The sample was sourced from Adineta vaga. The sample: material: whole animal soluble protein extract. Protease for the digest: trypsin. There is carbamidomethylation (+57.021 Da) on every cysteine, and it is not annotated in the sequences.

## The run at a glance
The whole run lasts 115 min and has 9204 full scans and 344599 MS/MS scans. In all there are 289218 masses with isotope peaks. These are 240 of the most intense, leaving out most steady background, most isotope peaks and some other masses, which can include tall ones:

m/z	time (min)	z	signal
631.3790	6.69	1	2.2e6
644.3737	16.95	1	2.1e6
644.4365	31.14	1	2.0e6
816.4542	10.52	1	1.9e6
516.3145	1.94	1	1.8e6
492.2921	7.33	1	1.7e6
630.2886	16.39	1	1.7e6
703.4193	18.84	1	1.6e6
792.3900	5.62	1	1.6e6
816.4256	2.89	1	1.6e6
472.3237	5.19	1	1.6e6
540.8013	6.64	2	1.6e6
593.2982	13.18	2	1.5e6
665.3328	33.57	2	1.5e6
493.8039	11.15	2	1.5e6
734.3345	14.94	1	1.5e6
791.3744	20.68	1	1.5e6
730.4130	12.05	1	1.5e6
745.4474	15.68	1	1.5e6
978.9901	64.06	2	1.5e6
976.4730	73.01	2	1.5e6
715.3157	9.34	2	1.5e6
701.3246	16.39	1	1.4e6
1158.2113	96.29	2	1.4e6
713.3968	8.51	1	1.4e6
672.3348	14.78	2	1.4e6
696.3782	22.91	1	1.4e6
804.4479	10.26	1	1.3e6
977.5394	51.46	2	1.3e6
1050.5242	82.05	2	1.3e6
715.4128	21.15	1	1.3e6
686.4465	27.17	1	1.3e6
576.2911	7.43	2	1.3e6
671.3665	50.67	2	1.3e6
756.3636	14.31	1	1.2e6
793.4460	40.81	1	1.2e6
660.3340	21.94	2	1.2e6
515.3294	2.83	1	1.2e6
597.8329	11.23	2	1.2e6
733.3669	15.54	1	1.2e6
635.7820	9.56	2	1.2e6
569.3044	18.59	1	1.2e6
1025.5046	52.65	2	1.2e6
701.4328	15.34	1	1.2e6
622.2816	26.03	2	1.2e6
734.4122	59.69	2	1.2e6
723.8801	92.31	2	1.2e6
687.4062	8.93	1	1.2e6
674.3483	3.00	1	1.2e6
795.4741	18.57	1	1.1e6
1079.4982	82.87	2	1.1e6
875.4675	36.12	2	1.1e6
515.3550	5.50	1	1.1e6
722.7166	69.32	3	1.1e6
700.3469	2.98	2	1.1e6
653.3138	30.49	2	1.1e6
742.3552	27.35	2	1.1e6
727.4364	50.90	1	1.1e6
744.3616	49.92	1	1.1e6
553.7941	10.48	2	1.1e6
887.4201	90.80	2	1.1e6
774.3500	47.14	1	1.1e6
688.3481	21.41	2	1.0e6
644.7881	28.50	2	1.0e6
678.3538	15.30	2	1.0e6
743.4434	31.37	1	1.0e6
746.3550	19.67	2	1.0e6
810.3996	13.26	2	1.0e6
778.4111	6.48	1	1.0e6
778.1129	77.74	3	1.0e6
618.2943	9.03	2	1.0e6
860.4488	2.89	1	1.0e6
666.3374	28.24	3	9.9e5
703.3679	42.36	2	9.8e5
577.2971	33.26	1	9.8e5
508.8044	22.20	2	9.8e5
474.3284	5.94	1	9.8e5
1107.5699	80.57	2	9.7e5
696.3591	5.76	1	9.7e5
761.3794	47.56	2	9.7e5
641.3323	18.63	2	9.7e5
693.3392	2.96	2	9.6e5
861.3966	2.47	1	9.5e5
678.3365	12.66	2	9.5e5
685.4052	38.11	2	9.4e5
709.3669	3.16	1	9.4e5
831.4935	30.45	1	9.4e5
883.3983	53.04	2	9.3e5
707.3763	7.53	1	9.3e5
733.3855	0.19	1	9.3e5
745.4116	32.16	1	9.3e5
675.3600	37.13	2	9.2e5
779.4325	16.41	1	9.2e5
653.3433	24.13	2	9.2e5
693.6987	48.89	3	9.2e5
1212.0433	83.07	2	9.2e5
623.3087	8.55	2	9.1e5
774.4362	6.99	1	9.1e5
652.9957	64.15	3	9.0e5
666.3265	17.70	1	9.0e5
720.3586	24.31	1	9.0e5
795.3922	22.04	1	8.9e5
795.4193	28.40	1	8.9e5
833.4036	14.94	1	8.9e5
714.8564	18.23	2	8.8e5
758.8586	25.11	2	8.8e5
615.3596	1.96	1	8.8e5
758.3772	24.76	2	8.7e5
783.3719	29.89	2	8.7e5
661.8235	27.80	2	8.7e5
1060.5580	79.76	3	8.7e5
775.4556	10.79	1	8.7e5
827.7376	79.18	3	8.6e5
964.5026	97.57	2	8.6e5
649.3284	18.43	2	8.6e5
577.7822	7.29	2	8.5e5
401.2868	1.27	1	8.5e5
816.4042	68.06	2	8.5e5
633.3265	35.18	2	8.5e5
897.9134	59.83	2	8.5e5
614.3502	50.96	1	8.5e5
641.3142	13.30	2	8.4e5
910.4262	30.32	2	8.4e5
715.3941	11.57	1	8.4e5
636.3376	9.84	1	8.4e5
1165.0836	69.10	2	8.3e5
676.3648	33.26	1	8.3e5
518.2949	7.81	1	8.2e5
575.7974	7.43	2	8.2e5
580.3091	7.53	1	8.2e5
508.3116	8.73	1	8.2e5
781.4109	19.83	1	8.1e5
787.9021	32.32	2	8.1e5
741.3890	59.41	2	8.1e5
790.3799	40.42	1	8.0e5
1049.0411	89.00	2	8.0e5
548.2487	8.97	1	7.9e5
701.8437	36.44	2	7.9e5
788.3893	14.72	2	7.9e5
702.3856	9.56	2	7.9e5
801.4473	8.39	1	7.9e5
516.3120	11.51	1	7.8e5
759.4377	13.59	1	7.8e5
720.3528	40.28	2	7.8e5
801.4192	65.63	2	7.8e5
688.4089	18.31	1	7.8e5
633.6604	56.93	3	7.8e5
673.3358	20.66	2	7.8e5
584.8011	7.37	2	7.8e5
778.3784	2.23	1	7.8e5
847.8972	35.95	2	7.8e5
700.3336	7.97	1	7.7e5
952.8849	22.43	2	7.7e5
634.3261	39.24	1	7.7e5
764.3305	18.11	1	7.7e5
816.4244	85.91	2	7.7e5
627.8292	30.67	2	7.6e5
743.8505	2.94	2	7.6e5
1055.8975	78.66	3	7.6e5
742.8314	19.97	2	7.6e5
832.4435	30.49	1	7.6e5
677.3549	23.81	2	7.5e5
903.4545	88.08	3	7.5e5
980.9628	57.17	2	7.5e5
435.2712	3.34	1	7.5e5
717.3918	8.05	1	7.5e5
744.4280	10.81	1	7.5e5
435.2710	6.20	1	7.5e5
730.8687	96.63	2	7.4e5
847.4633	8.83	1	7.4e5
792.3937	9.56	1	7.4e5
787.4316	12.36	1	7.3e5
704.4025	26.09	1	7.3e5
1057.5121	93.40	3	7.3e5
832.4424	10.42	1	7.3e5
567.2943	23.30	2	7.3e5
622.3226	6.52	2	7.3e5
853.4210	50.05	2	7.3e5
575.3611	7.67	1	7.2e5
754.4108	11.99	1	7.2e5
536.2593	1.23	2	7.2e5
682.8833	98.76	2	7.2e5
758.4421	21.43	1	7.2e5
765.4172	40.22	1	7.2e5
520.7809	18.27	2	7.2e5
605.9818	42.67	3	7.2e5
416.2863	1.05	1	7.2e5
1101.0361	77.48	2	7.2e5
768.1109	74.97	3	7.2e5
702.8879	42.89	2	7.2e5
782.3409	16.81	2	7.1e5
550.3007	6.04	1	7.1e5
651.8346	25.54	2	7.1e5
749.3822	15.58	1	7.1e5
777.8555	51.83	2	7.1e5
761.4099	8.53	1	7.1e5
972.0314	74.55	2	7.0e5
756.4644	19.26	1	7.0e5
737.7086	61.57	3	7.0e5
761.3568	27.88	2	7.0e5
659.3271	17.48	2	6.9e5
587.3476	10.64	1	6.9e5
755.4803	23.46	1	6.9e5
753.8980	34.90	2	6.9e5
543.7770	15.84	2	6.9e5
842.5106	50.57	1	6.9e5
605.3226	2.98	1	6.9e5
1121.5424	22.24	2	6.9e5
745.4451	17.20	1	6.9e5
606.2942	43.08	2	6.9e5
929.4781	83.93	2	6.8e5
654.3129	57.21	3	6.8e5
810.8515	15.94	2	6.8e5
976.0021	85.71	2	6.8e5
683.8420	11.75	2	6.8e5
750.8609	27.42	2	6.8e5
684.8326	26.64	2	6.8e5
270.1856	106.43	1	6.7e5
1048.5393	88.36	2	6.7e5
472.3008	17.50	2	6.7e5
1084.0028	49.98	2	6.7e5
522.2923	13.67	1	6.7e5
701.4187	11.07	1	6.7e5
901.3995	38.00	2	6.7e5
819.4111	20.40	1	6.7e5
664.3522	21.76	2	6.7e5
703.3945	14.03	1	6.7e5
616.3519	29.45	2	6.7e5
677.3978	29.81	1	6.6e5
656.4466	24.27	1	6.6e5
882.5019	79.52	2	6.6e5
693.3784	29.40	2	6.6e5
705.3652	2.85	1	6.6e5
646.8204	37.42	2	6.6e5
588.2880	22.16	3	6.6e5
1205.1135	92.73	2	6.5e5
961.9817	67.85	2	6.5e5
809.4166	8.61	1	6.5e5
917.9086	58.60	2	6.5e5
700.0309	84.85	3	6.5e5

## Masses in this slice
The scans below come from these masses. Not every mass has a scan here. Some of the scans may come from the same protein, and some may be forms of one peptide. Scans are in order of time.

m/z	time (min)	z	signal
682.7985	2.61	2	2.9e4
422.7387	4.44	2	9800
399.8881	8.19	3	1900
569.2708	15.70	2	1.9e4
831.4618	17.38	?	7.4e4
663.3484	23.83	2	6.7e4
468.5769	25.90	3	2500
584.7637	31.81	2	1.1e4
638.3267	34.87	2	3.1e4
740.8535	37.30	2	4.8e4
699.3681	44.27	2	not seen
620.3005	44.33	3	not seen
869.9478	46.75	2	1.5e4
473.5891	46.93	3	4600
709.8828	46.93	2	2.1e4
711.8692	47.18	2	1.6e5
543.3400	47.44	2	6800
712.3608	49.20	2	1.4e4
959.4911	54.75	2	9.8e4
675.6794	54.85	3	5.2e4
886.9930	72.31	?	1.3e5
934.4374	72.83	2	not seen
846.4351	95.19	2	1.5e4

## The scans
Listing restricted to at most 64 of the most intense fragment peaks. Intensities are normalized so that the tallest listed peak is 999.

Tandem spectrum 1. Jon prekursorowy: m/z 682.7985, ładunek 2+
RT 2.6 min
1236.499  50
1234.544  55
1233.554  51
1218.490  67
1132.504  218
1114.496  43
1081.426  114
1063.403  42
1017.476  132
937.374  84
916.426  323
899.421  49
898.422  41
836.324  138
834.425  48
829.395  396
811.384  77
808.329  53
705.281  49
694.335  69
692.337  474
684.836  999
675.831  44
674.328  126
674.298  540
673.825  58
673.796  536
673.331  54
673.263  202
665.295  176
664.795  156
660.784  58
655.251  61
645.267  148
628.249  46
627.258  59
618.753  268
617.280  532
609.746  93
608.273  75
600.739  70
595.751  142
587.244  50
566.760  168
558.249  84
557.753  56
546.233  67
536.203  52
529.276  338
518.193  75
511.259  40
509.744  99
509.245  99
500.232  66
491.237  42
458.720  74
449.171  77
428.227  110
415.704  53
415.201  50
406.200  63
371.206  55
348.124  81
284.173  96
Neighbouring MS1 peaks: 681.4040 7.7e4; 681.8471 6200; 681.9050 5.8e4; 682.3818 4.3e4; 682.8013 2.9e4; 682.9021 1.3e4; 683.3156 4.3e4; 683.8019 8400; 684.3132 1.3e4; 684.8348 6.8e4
Potential peptides:
* MTDTSHYTGSHK [0.99]
Assigned peaks: y2 at 284.173 | b3 at 348.124 | y3 at 371.206 | y7-H2O^2+ at 406.200 | y7^2+ at 415.201 | y7^2+ isotope at 415.704 | y4 at 428.227 | b4 at 449.171 | y8^2+ at 458.720 | y9-H2O^2+ at 500.232 | y9^2+ at 509.245 | y9^2+ isotope at 509.744 | y5-H2O at 511.259 | b5-H2O at 518.193 | y5 at 529.276 | b5 at 536.203 | y10-H2O^2+ at 557.753 | y10-NH3^2+ at 558.249 | y10^2+ at 566.760 | b11-H2O^2+ at 600.739 | y11-H2O^2+ at 608.273 | b11^2+ at 609.746 | y11^2+ at 617.280 | a6 at 645.267 | b6-H2O at 655.251 | b6 at 673.263 | precursor-H2O^2+ at 673.796 | precursor-H2O^2+ isotope at 674.298 | y6-H2O at 674.328 | y6 at 692.337 | a7 at 808.329 | y7-H2O at 811.384 | y7 at 829.395 | b7 at 836.324 | y8-H2O at 898.422 | y8 at 916.426 | b8 at 937.374 | y9 at 1017.476 | b10-H2O at 1063.403 | b10 at 1081.426 | y10-H2O at 1114.496 | y10 at 1132.504 | b11 at 1218.490 | y11 at 1233.554

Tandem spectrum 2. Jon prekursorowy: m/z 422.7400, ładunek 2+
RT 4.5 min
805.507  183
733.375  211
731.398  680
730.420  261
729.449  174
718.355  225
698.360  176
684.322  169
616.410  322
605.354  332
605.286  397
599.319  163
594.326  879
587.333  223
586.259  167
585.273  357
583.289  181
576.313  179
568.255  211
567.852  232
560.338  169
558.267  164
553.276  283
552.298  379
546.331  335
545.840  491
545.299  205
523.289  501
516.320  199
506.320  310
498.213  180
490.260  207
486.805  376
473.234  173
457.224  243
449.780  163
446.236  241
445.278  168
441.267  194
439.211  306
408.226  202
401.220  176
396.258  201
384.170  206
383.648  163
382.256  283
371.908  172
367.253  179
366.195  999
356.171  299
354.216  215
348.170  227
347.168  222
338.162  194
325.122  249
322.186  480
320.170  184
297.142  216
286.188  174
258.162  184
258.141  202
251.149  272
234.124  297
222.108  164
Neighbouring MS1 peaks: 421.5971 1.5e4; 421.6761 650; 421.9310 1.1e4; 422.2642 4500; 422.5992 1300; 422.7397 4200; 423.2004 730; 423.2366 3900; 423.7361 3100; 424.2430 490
Potential peptides:
* IHAFTQK [0.90]
Assigned peaks: b2 at 251.149 | y2-NH3 at 258.141 | b3 at 322.186 | HAF internal at 356.171 | y6^2+ at 366.195 | y4 at 523.289 | b5-H2O at 552.298 | y5-H2O at 576.313 | y5 at 594.326 | b6 at 698.360 | y6 at 731.398

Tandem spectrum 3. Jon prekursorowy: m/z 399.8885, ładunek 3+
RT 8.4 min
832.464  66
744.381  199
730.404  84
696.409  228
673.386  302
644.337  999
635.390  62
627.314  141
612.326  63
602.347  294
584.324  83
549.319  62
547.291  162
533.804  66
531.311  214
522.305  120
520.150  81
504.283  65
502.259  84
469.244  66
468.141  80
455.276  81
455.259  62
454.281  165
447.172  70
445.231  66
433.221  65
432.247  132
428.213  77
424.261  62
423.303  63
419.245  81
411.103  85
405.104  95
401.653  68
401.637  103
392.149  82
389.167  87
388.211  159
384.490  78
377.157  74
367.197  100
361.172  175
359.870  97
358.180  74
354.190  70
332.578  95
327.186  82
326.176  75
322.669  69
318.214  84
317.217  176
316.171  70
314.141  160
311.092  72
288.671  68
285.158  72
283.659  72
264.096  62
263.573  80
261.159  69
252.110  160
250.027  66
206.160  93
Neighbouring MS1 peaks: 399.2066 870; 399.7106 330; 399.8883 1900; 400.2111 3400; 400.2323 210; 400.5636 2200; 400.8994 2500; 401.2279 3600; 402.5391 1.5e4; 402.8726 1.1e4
Potential peptides:
* GGHHLIEHGIK [0.90]
Assigned peaks: b3 at 252.110 | y3 at 317.217 | a4 at 361.172 | b4 at 389.167 | y4 at 454.281 | b5 at 502.259 | y6 at 696.409 | b7 at 744.381

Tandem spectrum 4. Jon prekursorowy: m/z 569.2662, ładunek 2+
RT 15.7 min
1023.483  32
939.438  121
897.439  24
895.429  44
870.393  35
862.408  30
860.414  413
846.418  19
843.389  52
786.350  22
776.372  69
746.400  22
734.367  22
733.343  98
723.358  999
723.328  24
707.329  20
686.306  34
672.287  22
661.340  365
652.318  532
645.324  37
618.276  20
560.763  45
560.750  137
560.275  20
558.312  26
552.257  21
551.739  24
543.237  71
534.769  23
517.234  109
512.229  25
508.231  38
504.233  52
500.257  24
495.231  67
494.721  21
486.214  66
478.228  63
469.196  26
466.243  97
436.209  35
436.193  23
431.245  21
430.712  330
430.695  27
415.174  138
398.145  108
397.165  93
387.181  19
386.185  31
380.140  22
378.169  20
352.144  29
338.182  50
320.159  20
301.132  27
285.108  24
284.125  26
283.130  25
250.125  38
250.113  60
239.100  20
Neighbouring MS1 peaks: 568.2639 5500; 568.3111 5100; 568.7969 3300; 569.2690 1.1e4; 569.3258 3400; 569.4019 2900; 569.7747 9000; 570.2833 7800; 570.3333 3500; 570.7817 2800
Potential peptides:
* NYHAWQYR [0.99]
Assigned peaks: YH internal at 301.132 | y2 at 338.182 | AWQ internal at 386.185 | a3 at 387.181 | b3-H2O at 397.165 | b3-NH3 at 398.145 | b3 at 415.174 | y6^2+ at 430.712 | y3 at 466.243 | b4 at 486.214 | precursor-NH3^2+ at 560.750 | y4 at 652.318 | b5 at 672.287 | y5 at 723.358 | y6-NH3 at 843.389 | y6 at 860.414 | y7 at 1023.483

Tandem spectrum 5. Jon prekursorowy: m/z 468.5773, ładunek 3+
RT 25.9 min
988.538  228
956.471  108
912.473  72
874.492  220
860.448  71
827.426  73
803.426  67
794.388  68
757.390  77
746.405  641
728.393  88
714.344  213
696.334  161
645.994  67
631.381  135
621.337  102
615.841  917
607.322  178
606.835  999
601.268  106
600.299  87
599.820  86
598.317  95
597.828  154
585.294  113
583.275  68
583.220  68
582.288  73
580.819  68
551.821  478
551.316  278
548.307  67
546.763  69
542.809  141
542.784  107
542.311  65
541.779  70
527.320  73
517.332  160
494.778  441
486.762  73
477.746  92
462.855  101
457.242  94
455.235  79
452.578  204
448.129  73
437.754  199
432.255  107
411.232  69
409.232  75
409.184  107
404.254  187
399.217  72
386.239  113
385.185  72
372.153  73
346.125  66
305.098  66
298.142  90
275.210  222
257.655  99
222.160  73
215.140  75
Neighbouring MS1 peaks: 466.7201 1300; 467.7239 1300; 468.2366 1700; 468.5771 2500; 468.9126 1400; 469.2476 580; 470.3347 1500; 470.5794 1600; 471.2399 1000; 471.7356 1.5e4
Potential peptides:
* [+42.0106]-MEINKDNIEKK [0.99]
Assigned peaks: y2 at 275.210 | y3-H2O at 386.239 | y3 at 404.254 | y7^2+ at 437.754 | y8^2+ at 494.778 | y4 at 517.332 | y9-H2O^2+ at 542.311 | y9-NH3^2+ at 542.809 | y9^2+ at 551.316 | y10-H2O^2+ at 606.835 | y10-NH3^2+ at 607.322 | y10^2+ at 615.841 | y5 at 631.381 | y6-H2O at 728.393 | y6 at 746.405 | y7 at 874.492 | y8 at 988.538

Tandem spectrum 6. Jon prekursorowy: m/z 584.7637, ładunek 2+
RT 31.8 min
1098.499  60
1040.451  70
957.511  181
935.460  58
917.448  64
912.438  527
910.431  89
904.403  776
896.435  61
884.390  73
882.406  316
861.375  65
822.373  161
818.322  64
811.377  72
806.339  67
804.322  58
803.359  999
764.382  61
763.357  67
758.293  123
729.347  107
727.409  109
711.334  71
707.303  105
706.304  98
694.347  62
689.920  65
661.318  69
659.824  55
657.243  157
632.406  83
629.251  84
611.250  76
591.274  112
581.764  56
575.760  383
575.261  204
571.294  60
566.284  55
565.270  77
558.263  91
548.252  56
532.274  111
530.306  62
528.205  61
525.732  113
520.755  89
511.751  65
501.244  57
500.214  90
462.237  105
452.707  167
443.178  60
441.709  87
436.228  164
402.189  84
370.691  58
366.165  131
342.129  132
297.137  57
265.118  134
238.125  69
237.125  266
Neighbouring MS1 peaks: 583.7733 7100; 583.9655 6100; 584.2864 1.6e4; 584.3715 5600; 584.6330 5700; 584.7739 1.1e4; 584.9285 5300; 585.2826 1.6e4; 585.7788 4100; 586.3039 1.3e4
Potential peptides:
* TYTPDEWEK [0.85]
Assigned peaks: a2 at 237.125 | b2 at 265.118 | PDE internal at 342.129 | b3 at 366.165 | y6^2+ at 402.189 | TPDE internal at 443.178 | y7^2+ at 452.707 | y3 at 462.237 | y8-NH3^2+ at 525.732 | PDEW internal at 528.205 | precursor-H2O^2+ at 575.760 | y4 at 591.274 | y5 at 706.304 | y6 at 803.359 | y7 at 904.403

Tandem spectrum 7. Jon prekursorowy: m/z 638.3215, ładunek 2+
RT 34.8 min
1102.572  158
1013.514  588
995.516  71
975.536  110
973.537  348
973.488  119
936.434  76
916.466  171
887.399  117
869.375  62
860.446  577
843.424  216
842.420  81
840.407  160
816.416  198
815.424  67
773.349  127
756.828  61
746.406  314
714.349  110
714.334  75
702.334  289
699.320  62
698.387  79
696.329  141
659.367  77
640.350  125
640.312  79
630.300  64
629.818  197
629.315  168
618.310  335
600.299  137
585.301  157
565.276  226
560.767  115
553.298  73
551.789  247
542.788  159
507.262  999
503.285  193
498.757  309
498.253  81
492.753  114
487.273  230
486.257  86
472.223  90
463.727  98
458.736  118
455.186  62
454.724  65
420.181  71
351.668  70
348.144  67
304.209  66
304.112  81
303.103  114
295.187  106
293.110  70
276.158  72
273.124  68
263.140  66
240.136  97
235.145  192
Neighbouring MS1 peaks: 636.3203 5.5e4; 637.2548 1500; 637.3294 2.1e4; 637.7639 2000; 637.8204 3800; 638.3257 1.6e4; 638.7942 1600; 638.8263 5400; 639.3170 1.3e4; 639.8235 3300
Relative to scan 5, the neutral mass is about 128.08 Da lighter. Shifted by that mass, divided by the ion's charge: scan 5's y6 to 618.310 (y5 here), y7 to 746.406 (y6 here), y8 to 860.446 (y7 here), y9^2+ to 487.273 (y8^2+ here), y10^2+ to 551.789 (y9^2+ here).
Potential peptides:
* [+42.0106]-MEINKDNIEK [0.99]
Assigned peaks: y2 at 276.158 | b2 at 303.103 | y4-NH3 at 486.257 | y8^2+ at 487.273 | y4 at 503.285 | y9-H2O^2+ at 542.788 | y9^2+ at 551.789 | y5-H2O at 600.299 | y5 at 618.310 | precursor-H2O^2+ at 629.315 | precursor-H2O^2+ isotope at 629.818 | b5-H2O at 640.312 | y6 at 746.406 | b6 at 773.349 | y7-H2O at 842.420 | y7-NH3 at 843.424 | y7 at 860.446 | b7-H2O at 869.375 | b7 at 887.399 | y8 at 973.537 | y9 at 1102.572

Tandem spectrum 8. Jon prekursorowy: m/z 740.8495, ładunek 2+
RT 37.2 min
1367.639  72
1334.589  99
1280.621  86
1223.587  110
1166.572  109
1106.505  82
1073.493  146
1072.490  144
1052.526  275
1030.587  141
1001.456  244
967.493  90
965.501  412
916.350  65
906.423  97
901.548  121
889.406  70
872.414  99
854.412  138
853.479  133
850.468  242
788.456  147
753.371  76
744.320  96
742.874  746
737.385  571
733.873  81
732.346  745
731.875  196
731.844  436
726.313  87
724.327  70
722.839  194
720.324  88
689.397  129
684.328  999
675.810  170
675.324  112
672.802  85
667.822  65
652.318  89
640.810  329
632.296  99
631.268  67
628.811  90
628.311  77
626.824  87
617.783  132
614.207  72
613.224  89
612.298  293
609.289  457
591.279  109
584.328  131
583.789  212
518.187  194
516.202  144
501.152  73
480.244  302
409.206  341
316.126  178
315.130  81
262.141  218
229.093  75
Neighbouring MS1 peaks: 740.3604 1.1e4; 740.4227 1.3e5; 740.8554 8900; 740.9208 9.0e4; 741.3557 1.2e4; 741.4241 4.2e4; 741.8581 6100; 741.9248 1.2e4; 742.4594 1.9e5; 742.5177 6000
Potential peptides:
* [+42.0106]-ASGGNSDLKEAFDK [0.99]
Assigned peaks: GGN internal at 229.093 | y2 at 262.141 | b4 at 315.130 | SGGN internal at 316.126 | y3 at 409.206 | y4 at 480.244 | b6 at 516.202 | y10^2+ at 583.789 | y5-H2O at 591.279 | y5 at 609.289 | y11^2+ at 612.298 | b7-H2O at 613.224 | b7-NH3 at 614.207 | y12-NH3^2+ at 632.296 | y12^2+ at 640.810 | y13-H2O^2+ at 675.324 | y13-NH3^2+ at 675.810 | y13^2+ at 684.328 | b8-H2O at 726.313 | precursor-H2O^2+ at 731.844 | precursor-NH3^2+ at 732.346 | y6 at 737.385 | b8 at 744.320 | y7 at 850.468 | b9-H2O at 854.412 | b9 at 872.414 | y8 at 965.501 | b10 at 1001.456 | y9 at 1052.526 | b11 at 1072.490 | b11 isotope at 1073.493 | y10 at 1166.572 | y11 at 1223.587 | y12 at 1280.621 | b13 at 1334.589 | y13 at 1367.639

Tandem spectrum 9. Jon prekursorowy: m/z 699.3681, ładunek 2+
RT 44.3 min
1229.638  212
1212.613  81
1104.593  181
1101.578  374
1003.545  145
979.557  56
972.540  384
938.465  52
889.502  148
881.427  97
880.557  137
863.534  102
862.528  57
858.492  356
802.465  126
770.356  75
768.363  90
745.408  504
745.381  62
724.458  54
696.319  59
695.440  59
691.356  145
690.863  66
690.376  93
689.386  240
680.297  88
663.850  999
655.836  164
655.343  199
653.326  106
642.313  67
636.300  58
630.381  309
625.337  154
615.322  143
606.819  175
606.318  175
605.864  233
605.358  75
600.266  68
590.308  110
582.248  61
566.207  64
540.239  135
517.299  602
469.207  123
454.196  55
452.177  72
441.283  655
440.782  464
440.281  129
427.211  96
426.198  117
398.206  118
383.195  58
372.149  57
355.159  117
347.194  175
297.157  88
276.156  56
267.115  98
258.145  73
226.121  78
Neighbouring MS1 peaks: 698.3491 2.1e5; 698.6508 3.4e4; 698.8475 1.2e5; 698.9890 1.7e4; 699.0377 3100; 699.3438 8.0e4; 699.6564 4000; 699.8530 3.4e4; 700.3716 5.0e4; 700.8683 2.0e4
Potential peptides: unassigned

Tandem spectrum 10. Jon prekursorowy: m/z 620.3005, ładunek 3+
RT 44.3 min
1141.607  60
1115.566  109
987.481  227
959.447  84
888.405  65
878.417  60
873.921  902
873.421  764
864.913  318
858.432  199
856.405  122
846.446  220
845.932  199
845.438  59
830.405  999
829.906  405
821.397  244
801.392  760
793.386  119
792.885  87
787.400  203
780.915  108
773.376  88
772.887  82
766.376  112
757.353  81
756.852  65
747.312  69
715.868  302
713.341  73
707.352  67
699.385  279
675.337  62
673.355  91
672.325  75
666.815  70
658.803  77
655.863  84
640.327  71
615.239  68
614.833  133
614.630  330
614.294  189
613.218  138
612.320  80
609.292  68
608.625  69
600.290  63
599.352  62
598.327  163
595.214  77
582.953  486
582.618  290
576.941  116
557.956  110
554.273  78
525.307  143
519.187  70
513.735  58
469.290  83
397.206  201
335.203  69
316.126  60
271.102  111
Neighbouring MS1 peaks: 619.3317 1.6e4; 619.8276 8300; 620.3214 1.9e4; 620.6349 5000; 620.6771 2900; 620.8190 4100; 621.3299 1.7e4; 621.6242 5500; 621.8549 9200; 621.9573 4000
Compared with scan 8, this peptide measures about 378.20 Da heavier. Moved by the same mass: scan 8's y2 to 640.327 (y5 here), y3 to 787.400 (y6 here), y4 to 858.432 (y7 here), y5 to 987.481 (y8 here), y6 to 1115.566 (y9 here).
Potential peptides:
* [+42.0106]-ASGGNSDLKEAFDKYSK [0.99]
Assigned peaks: SGGN internal at 316.126 | y3 at 397.206 | y4 at 525.307 | y16^3+ at 582.618 | y16^3+ isotope at 582.953 | b7-H2O at 613.218 | precursor-H2O^3+ at 614.294 | precursor-NH3^3+ at 614.630 | y10^2+ at 614.833 | y5 at 640.327 | b13-H2O^2+ at 658.803 | y12-NH3^2+ at 707.352 | y12^2+ at 715.868 | y13^2+ at 772.887 | y6 at 787.400 | y14-NH3^2+ at 792.885 | y14-NH3^2+ isotope at 793.386 | y14^2+ at 801.392 | y15-NH3^2+ at 821.397 | y15^2+ at 829.906 | y7 at 858.432 | y16-NH3^2+ at 864.913 | y16^2+ at 873.421 | y16^2+ isotope at 873.921 | y8 at 987.481 | y9 at 1115.566

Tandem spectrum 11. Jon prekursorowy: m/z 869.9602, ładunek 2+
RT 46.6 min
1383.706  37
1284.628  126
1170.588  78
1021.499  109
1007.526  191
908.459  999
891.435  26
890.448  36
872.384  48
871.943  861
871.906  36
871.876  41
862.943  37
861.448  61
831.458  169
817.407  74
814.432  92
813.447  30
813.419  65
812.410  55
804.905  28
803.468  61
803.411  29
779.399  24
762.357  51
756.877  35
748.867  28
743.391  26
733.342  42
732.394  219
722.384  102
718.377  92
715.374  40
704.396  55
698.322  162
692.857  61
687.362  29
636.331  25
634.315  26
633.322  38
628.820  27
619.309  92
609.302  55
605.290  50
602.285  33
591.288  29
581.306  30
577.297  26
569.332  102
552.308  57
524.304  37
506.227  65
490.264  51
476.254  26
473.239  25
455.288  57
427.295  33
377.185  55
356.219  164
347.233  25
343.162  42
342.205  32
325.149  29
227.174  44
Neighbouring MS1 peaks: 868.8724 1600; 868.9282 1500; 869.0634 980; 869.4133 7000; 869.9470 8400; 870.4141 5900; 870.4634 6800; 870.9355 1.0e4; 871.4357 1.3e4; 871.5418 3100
Potential peptides:
* IIEVNYVPIGNENHK [0.99]
Assigned peaks: b2 at 227.174 | EVN-H2O internal at 325.149 | IEV internal at 342.205 | EVN internal at 343.162 | b3 at 356.219 | VNY internal at 377.185 | a4 at 427.295 | b4 at 455.288 | VNYV internal at 476.254 | EVNY internal at 506.227 | b5-NH3 at 552.308 | b5 at 569.332 | y11-NH3^2+ at 634.315 | y6 at 698.322 | a6 at 704.396 | b6-NH3 at 715.374 | b6 at 732.394 | y13^2+ at 756.877 | a7 at 803.468 | y14-NH3^2+ at 804.905 | y14^2+ at 813.419 | b7-H2O at 813.447 | b7-NH3 at 814.432 | b7 at 831.458 | precursor-NH3^2+ at 861.448 | y8-H2O at 890.448 | y8-NH3 at 891.435 | y8 at 908.459 | y9 at 1007.526 | y10 at 1170.588 | y11 at 1284.628 | y12 at 1383.706

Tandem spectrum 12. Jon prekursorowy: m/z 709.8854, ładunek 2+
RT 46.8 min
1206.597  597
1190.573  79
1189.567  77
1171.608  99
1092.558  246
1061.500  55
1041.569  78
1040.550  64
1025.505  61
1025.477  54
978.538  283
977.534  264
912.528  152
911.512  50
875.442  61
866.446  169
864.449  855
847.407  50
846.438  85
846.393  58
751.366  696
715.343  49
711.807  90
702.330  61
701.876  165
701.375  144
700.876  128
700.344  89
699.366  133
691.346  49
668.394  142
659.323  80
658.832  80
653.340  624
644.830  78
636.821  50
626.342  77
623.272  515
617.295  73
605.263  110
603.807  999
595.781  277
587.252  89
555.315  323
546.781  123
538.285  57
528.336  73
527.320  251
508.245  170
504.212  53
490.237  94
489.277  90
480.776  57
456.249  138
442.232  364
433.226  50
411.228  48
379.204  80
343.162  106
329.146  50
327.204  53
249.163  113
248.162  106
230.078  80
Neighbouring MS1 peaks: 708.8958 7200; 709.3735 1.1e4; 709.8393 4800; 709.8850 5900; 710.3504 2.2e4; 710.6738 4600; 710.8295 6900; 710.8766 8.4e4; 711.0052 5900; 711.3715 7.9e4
Potential peptides:
* LVNDLLKDEMTK [0.99]
Assigned peaks: ND internal at 230.078 | y2 at 248.162 | b3 at 327.204 | VND internal at 329.146 | NDL internal at 343.162 | y3 at 379.204 | b4 at 442.232 | NDLL internal at 456.249 | y8^2+ at 489.277 | y4-H2O at 490.237 | KDEM internal at 504.212 | y4 at 508.245 | a5 at 527.320 | b5-NH3 at 538.285 | y9^2+ at 546.781 | b5 at 555.315 | y10^2+ at 603.807 | y5-H2O at 605.263 | y5 at 623.272 | b11^2+ at 636.821 | y11-NH3^2+ at 644.830 | y11^2+ at 653.340 | b6 at 668.394 | precursor-H2O^2+ at 700.876 | precursor-NH3^2+ at 701.375 | precursor-NH3^2+ isotope at 701.876 | y6 at 751.366 | y7-H2O at 846.438 | y7-NH3 at 847.407 | y7 at 864.449 | b8 at 911.512 | y8 at 977.534 | y8 isotope at 978.538 | b9 at 1040.550 | y9 at 1092.558 | b10 at 1171.608 | y10-NH3 at 1189.567 | y10-NH3 isotope at 1190.573 | y10 at 1206.597

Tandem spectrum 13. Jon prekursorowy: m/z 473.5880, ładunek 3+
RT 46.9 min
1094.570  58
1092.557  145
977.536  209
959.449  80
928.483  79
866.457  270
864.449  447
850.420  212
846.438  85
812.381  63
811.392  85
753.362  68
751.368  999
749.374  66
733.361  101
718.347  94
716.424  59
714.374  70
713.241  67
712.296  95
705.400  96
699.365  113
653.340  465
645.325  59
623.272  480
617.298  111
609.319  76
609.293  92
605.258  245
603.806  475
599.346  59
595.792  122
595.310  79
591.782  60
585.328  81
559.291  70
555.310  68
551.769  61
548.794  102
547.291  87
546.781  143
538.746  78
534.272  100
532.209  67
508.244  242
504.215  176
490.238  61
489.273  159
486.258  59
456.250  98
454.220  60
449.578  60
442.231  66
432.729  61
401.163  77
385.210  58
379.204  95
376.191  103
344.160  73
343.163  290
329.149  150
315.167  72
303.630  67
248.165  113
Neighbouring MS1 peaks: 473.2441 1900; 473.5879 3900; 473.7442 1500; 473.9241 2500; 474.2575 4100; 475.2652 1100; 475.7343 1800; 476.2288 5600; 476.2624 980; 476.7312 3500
Same neutral mass as scan 12, in a different charge state and at about the same time. Recurring here: that scan's y6, y7, y8, y8^2+, y9, y9^2+, y10^2+ and y11^2+.
Potential peptides:
* LVNDLLKDEMTK [0.99]
Assigned peaks: y2 at 248.165 | y5-NH3^2+ at 303.630 | NDL internal at 343.163 | y6^2+ at 376.191 | y3 at 379.204 | y7^2+ at 432.729 | b4 at 442.231 | NDLL internal at 456.250 | LKDE internal at 486.258 | y8^2+ at 489.273 | y4-H2O at 490.238 | KDEM internal at 504.215 | y4 at 508.244 | y9^2+ at 546.781 | b5 at 555.310 | y10^2+ at 603.806 | y5-H2O at 605.258 | y5 at 623.272 | y11^2+ at 653.340 | y6-H2O at 733.361 | y6 at 751.368 | y7-H2O at 846.438 | y7 at 864.449 | y8 at 977.536 | y9 at 1092.557

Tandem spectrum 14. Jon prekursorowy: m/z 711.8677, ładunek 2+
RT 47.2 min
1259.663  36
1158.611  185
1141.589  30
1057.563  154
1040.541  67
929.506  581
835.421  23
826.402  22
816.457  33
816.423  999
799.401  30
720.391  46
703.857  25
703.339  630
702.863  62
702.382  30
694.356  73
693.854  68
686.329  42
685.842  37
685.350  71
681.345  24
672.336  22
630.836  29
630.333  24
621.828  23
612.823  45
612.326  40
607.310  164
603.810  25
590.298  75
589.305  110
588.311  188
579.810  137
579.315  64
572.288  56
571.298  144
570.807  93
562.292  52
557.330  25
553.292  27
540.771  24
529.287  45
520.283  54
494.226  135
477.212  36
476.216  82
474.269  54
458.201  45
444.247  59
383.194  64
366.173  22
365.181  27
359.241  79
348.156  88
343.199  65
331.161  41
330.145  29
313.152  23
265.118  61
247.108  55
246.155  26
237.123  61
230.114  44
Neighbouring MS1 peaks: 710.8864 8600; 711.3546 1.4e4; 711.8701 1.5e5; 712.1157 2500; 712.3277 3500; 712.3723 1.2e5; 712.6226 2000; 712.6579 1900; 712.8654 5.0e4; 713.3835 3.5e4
Potential peptides:
* YTTQLLDNDIAR [0.99]
Assigned peaks: TQ internal at 230.114 | a2 at 237.123 | y2 at 246.155 | b2-H2O at 247.108 | b2 at 265.118 | TTQ-H2O internal at 313.152 | TTQ internal at 331.161 | TQL internal at 343.199 | b3-H2O at 348.156 | y3 at 359.241 | TTQL internal at 444.247 | y4 at 474.269 | b4-H2O at 476.216 | b4 at 494.226 | y9-H2O^2+ at 520.283 | y9^2+ at 529.287 | y10-H2O^2+ at 570.807 | y10-NH3^2+ at 571.298 | a5 at 579.315 | y10^2+ at 579.810 | y5 at 588.311 | b5-H2O at 589.305 | b5 at 607.310 | y11-NH3^2+ at 621.828 | y11^2+ at 630.333 | y11^2+ isotope at 630.836 | b6-H2O at 702.382 | precursor-H2O^2+ at 702.863 | y6 at 703.339 | b6 at 720.391 | y7-NH3 at 799.401 | y7 at 816.423 | b7 at 835.421 | y8 at 929.506 | y9-NH3 at 1040.541 | y9 at 1057.563 | y10-NH3 at 1141.589 | y10 at 1158.611 | y11 at 1259.663

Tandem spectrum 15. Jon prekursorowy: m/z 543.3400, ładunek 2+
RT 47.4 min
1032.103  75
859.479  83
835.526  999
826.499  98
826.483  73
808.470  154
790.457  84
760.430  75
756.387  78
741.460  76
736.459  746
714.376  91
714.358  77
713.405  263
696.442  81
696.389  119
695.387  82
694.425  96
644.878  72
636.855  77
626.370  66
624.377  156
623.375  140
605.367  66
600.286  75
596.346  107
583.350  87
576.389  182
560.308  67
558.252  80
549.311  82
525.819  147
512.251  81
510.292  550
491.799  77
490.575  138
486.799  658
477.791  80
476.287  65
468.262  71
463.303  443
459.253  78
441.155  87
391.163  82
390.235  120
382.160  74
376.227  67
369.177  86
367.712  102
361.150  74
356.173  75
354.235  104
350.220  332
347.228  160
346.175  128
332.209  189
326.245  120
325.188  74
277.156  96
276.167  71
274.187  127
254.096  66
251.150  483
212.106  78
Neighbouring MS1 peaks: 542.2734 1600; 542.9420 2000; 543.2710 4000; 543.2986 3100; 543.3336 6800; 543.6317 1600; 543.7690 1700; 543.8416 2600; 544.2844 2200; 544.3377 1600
Potential peptides: not identified

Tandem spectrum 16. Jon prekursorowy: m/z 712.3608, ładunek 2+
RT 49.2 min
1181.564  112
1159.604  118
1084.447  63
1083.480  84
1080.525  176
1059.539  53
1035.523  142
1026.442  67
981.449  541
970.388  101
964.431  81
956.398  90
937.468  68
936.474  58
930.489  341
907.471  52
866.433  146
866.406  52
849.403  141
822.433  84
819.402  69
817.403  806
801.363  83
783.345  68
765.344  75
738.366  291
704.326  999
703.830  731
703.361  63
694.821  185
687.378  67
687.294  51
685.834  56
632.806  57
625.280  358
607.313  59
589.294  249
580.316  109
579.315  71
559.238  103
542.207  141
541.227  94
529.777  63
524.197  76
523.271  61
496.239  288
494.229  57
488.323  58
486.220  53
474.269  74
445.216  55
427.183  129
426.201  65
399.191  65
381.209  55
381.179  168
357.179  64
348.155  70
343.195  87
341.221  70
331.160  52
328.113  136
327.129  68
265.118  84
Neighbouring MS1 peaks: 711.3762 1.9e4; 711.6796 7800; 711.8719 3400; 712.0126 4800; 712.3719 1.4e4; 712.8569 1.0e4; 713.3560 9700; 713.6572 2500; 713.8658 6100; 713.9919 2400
Against scan 14, the neutral mass is about 0.99 Da heavier. Shared peaks include that scan's b2, b4, b5 and y4. Shifted by that mass, divided by the ion's charge: that scan's y5 to 589.294, y6 to 704.326, y7 to 817.403, y8 to 930.489, y9^2+ to 529.777.
Potential peptides:
* YTTQLLDN[+0.9840]DIAR [0.98]
Assigned peaks: b2 at 265.118 | TTQ internal at 331.160 | b3-H2O at 348.155 | y4 at 474.269 | b4 at 494.229 | y9^2+ at 529.777 | a5 at 579.315 | y5 at 589.294 | b5 at 607.313 | y6-NH3 at 687.294 | precursor-H2O^2+ at 703.361 | precursor-NH3^2+ at 703.830 | y6 at 704.326 | y7 at 817.403 | y8 at 930.489 | y10 at 1159.604

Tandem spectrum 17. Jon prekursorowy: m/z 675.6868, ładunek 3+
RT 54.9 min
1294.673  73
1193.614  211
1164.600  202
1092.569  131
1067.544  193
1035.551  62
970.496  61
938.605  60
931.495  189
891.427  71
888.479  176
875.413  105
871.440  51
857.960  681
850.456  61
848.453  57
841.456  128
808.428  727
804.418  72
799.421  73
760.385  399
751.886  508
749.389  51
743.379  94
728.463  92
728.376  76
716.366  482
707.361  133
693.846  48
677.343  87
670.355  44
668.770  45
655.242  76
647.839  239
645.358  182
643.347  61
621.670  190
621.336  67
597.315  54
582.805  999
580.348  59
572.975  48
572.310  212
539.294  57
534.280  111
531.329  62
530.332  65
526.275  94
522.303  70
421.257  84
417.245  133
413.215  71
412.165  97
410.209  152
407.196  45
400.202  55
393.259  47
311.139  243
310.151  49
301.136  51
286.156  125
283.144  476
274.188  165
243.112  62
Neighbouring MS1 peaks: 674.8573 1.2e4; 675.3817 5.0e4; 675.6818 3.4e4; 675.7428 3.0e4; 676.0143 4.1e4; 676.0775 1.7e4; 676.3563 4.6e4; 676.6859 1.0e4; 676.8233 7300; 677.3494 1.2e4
Potential peptides:
* YFVIAHTTGFKDDIIER [0.99]
Assigned peaks: a2 at 283.144 | y2-H2O at 286.156 | AHT internal at 310.151 | b2 at 311.139 | TTGF internal at 407.196 | b3 at 410.209 | y3 at 417.245 | VIAH internal at 421.257 | y4 at 530.332 | y15^3+ at 572.310 | y10^2+ at 597.315 | y16^3+ at 621.336 | y5 at 645.358 | y11^2+ at 647.839 | y12-H2O^2+ at 707.361 | y12^2+ at 716.366 | y13-NH3^2+ at 743.379 | y13^2+ at 751.886 | y6 at 760.385 | y14-H2O^2+ at 799.421 | y14^2+ at 808.428 | y15^2+ at 857.960 | y7 at 888.479 | y16^2+ at 931.495 | y8 at 1035.551 | y9 at 1092.569 | y10 at 1193.614 | y11 at 1294.673

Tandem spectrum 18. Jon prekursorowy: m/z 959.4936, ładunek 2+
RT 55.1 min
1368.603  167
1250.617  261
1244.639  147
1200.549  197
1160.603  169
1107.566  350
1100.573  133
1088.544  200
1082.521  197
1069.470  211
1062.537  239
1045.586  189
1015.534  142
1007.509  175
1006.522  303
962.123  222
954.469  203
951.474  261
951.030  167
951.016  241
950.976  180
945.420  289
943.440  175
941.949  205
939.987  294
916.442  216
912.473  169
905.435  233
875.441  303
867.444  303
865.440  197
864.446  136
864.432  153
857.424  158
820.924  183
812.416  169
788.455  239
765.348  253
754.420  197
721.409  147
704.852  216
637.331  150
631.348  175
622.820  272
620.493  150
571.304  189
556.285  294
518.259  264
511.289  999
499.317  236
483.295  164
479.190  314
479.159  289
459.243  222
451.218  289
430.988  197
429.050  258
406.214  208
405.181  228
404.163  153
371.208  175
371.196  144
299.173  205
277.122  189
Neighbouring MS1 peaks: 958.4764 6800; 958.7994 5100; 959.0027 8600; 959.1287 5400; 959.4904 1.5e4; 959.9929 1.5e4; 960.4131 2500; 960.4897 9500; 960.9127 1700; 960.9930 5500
Potential peptides: no confident match

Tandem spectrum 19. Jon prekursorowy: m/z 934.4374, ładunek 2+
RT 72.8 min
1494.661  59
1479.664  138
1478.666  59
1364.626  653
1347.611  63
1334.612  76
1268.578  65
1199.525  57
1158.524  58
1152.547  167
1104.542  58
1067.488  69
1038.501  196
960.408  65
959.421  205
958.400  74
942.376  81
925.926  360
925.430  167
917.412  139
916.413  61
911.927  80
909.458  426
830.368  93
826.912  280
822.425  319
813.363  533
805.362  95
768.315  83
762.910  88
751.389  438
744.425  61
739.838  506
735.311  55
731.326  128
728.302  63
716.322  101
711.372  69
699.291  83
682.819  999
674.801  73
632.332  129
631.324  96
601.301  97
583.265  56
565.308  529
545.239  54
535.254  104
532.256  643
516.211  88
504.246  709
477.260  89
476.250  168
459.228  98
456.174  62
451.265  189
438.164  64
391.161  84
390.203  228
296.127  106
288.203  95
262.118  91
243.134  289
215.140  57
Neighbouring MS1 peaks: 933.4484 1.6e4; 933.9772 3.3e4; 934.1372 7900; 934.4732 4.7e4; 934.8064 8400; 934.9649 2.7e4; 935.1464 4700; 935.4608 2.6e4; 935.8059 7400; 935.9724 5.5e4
Potential peptides:
* IEFNPDNESAWNYLR [0.99]
Assigned peaks: a2 at 215.140 | b2 at 243.134 | FN internal at 262.118 | y2 at 288.203 | b3 at 390.203 | EFN internal at 391.161 | y3 at 451.265 | PDNE internal at 456.174 | a4 at 476.250 | b4 at 504.246 | y4 at 565.308 | b5 at 601.301 | y11^2+ at 682.819 | b6 at 716.322 | y12-NH3^2+ at 731.326 | y12^2+ at 739.838 | y5 at 751.389 | y6 at 822.425 | b7 at 830.368 | y7 at 909.458 | precursor-H2O^2+ at 925.430 | precursor-NH3^2+ at 925.926 | b8-NH3 at 942.376 | y8 at 1038.501 | y9 at 1152.547 | y11 at 1364.626 | y12 at 1478.666

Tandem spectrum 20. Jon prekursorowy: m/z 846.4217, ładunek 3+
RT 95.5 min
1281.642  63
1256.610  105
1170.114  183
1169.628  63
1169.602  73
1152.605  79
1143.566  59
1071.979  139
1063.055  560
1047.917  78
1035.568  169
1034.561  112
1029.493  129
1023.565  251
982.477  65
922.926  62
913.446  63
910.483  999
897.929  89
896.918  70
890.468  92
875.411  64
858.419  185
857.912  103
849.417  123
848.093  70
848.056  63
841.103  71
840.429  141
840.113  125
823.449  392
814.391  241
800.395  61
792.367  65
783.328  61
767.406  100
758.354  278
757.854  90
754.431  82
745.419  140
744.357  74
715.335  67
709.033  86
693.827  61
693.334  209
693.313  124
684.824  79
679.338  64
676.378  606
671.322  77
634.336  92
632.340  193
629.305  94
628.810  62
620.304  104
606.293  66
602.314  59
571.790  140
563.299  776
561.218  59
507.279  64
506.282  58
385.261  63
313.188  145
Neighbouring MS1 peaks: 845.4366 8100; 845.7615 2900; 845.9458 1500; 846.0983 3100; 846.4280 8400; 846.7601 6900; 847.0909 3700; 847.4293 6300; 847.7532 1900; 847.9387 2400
Potential peptides:
* LLYHLNCDLNEEIAFVGN[+0.9840]MIR picked at isotope +2 [0.25]
* LLYHLNCDLNEEIAFVGNMIR picked at isotope +3 [0.10]
Deamidation and a 13C precursor both add about 1 Da.
Assigned peaks, assuming the first: b9^2+ at 571.790 | b10-NH3^2+ at 620.304 | b10^2+ at 628.810 | b11-NH3^2+ at 684.824 | b11^2+ at 693.334 | b6 at 754.431 | b12^2+ at 757.854 | b12^2+ isotope at 758.354 | b13^2+ at 814.391 | b8 at 1029.493 | b10 at 1256.610

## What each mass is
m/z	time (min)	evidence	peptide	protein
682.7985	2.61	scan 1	MTDTSHYTGSHK	Uncharacterized protein (A0A818NK96)
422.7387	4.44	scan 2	IHAFTQK	Selenide, water dikinase (A0A818LEL6)
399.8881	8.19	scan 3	GGHHLIEHGIK	Hemerythrin-like domain-containing protein (A0A814DPM8)
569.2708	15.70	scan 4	NYHAWQYR	Protein farnesyltransferase/geranylgeranyltransferase type-1 subunit alpha (A0A814JGE8)
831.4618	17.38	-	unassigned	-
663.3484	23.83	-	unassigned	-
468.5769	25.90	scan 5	[+42.0106]-MEINKDNIEKK	Selenide, water dikinase (A0A818LEL6)
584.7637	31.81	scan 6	TYTPDEWEK	a variant or close relative of Selenide, water dikinase (A0A818LEL6)
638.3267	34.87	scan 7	[+42.0106]-MEINKDNIEK	Selenide, water dikinase (A0A818LEL6)
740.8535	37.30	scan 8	[+42.0106]-ASGGNSDLKEAFDK	Uncharacterized protein (A0A818NK96)
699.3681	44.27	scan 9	unassigned	-
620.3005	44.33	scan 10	[+42.0106]-ASGGNSDLKEAFDKYSK	Uncharacterized protein (A0A818NK96)
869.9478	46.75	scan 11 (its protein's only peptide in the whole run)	IIEVNYVPIGNENHK	PDZ domain-containing protein (A0A813QAD6) (rests on one peptide)
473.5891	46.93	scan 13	LVNDLLKDEMTK	a variant or close relative of Selenide, water dikinase (A0A818LEL6)
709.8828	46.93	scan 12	LVNDLLKDEMTK	a variant or close relative of Selenide, water dikinase (A0A818LEL6)
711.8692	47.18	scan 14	YTTQLLDNDIAR	Uncharacterized protein (A0A818NK96)
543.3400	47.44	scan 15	unassigned	-
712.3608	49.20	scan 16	YTTQLLDN[+0.9840]DIAR	Uncharacterized protein (A0A818NK96)
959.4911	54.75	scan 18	unassigned	-
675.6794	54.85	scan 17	YFVIAHTTGFKDDIIER	a variant or close relative of Protein farnesyltransferase/geranylgeranyltransferase type-1 subunit alpha (A0A814JGE8)
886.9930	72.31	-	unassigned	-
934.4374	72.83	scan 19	IEFNPDNESAWNYLR	Protein farnesyltransferase/geranylgeranyltransferase type-1 subunit alpha (A0A814JGE8)
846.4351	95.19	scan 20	LLYHLNCDLNEEIAFVGN[+0.9840]MIR picked at isotope +2 (only a guess)	Protein farnesyltransferase/geranylgeranyltransferase type-1 subunit alpha (A0A814JGE8), if the peptide is right

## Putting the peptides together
- Scans 1, 8, 10, 14 and 16: 4 peptides of Uncharacterized protein (JYZ213_LOCUS37989, A0A818NK96, Adineta steineri). These scans cover residues 2-18, 52-63 and 131-142 of its 179 residues.
- Scans 2, 5, 6, 7, 12 and 13: 5 peptides of Selenide, water dikinase (OKA104_LOCUS5207, A0A818LEL6, Adineta steineri) or of its close relatives.
- Scans 4, 17 and 19: 3 peptides of Protein farnesyltransferase/geranylgeranyltransferase type-1 subunit alpha (EDS130_LOCUS22185, A0A814JGE8, Adineta ricciae) or of its close relatives. Scan 20 may belong here too.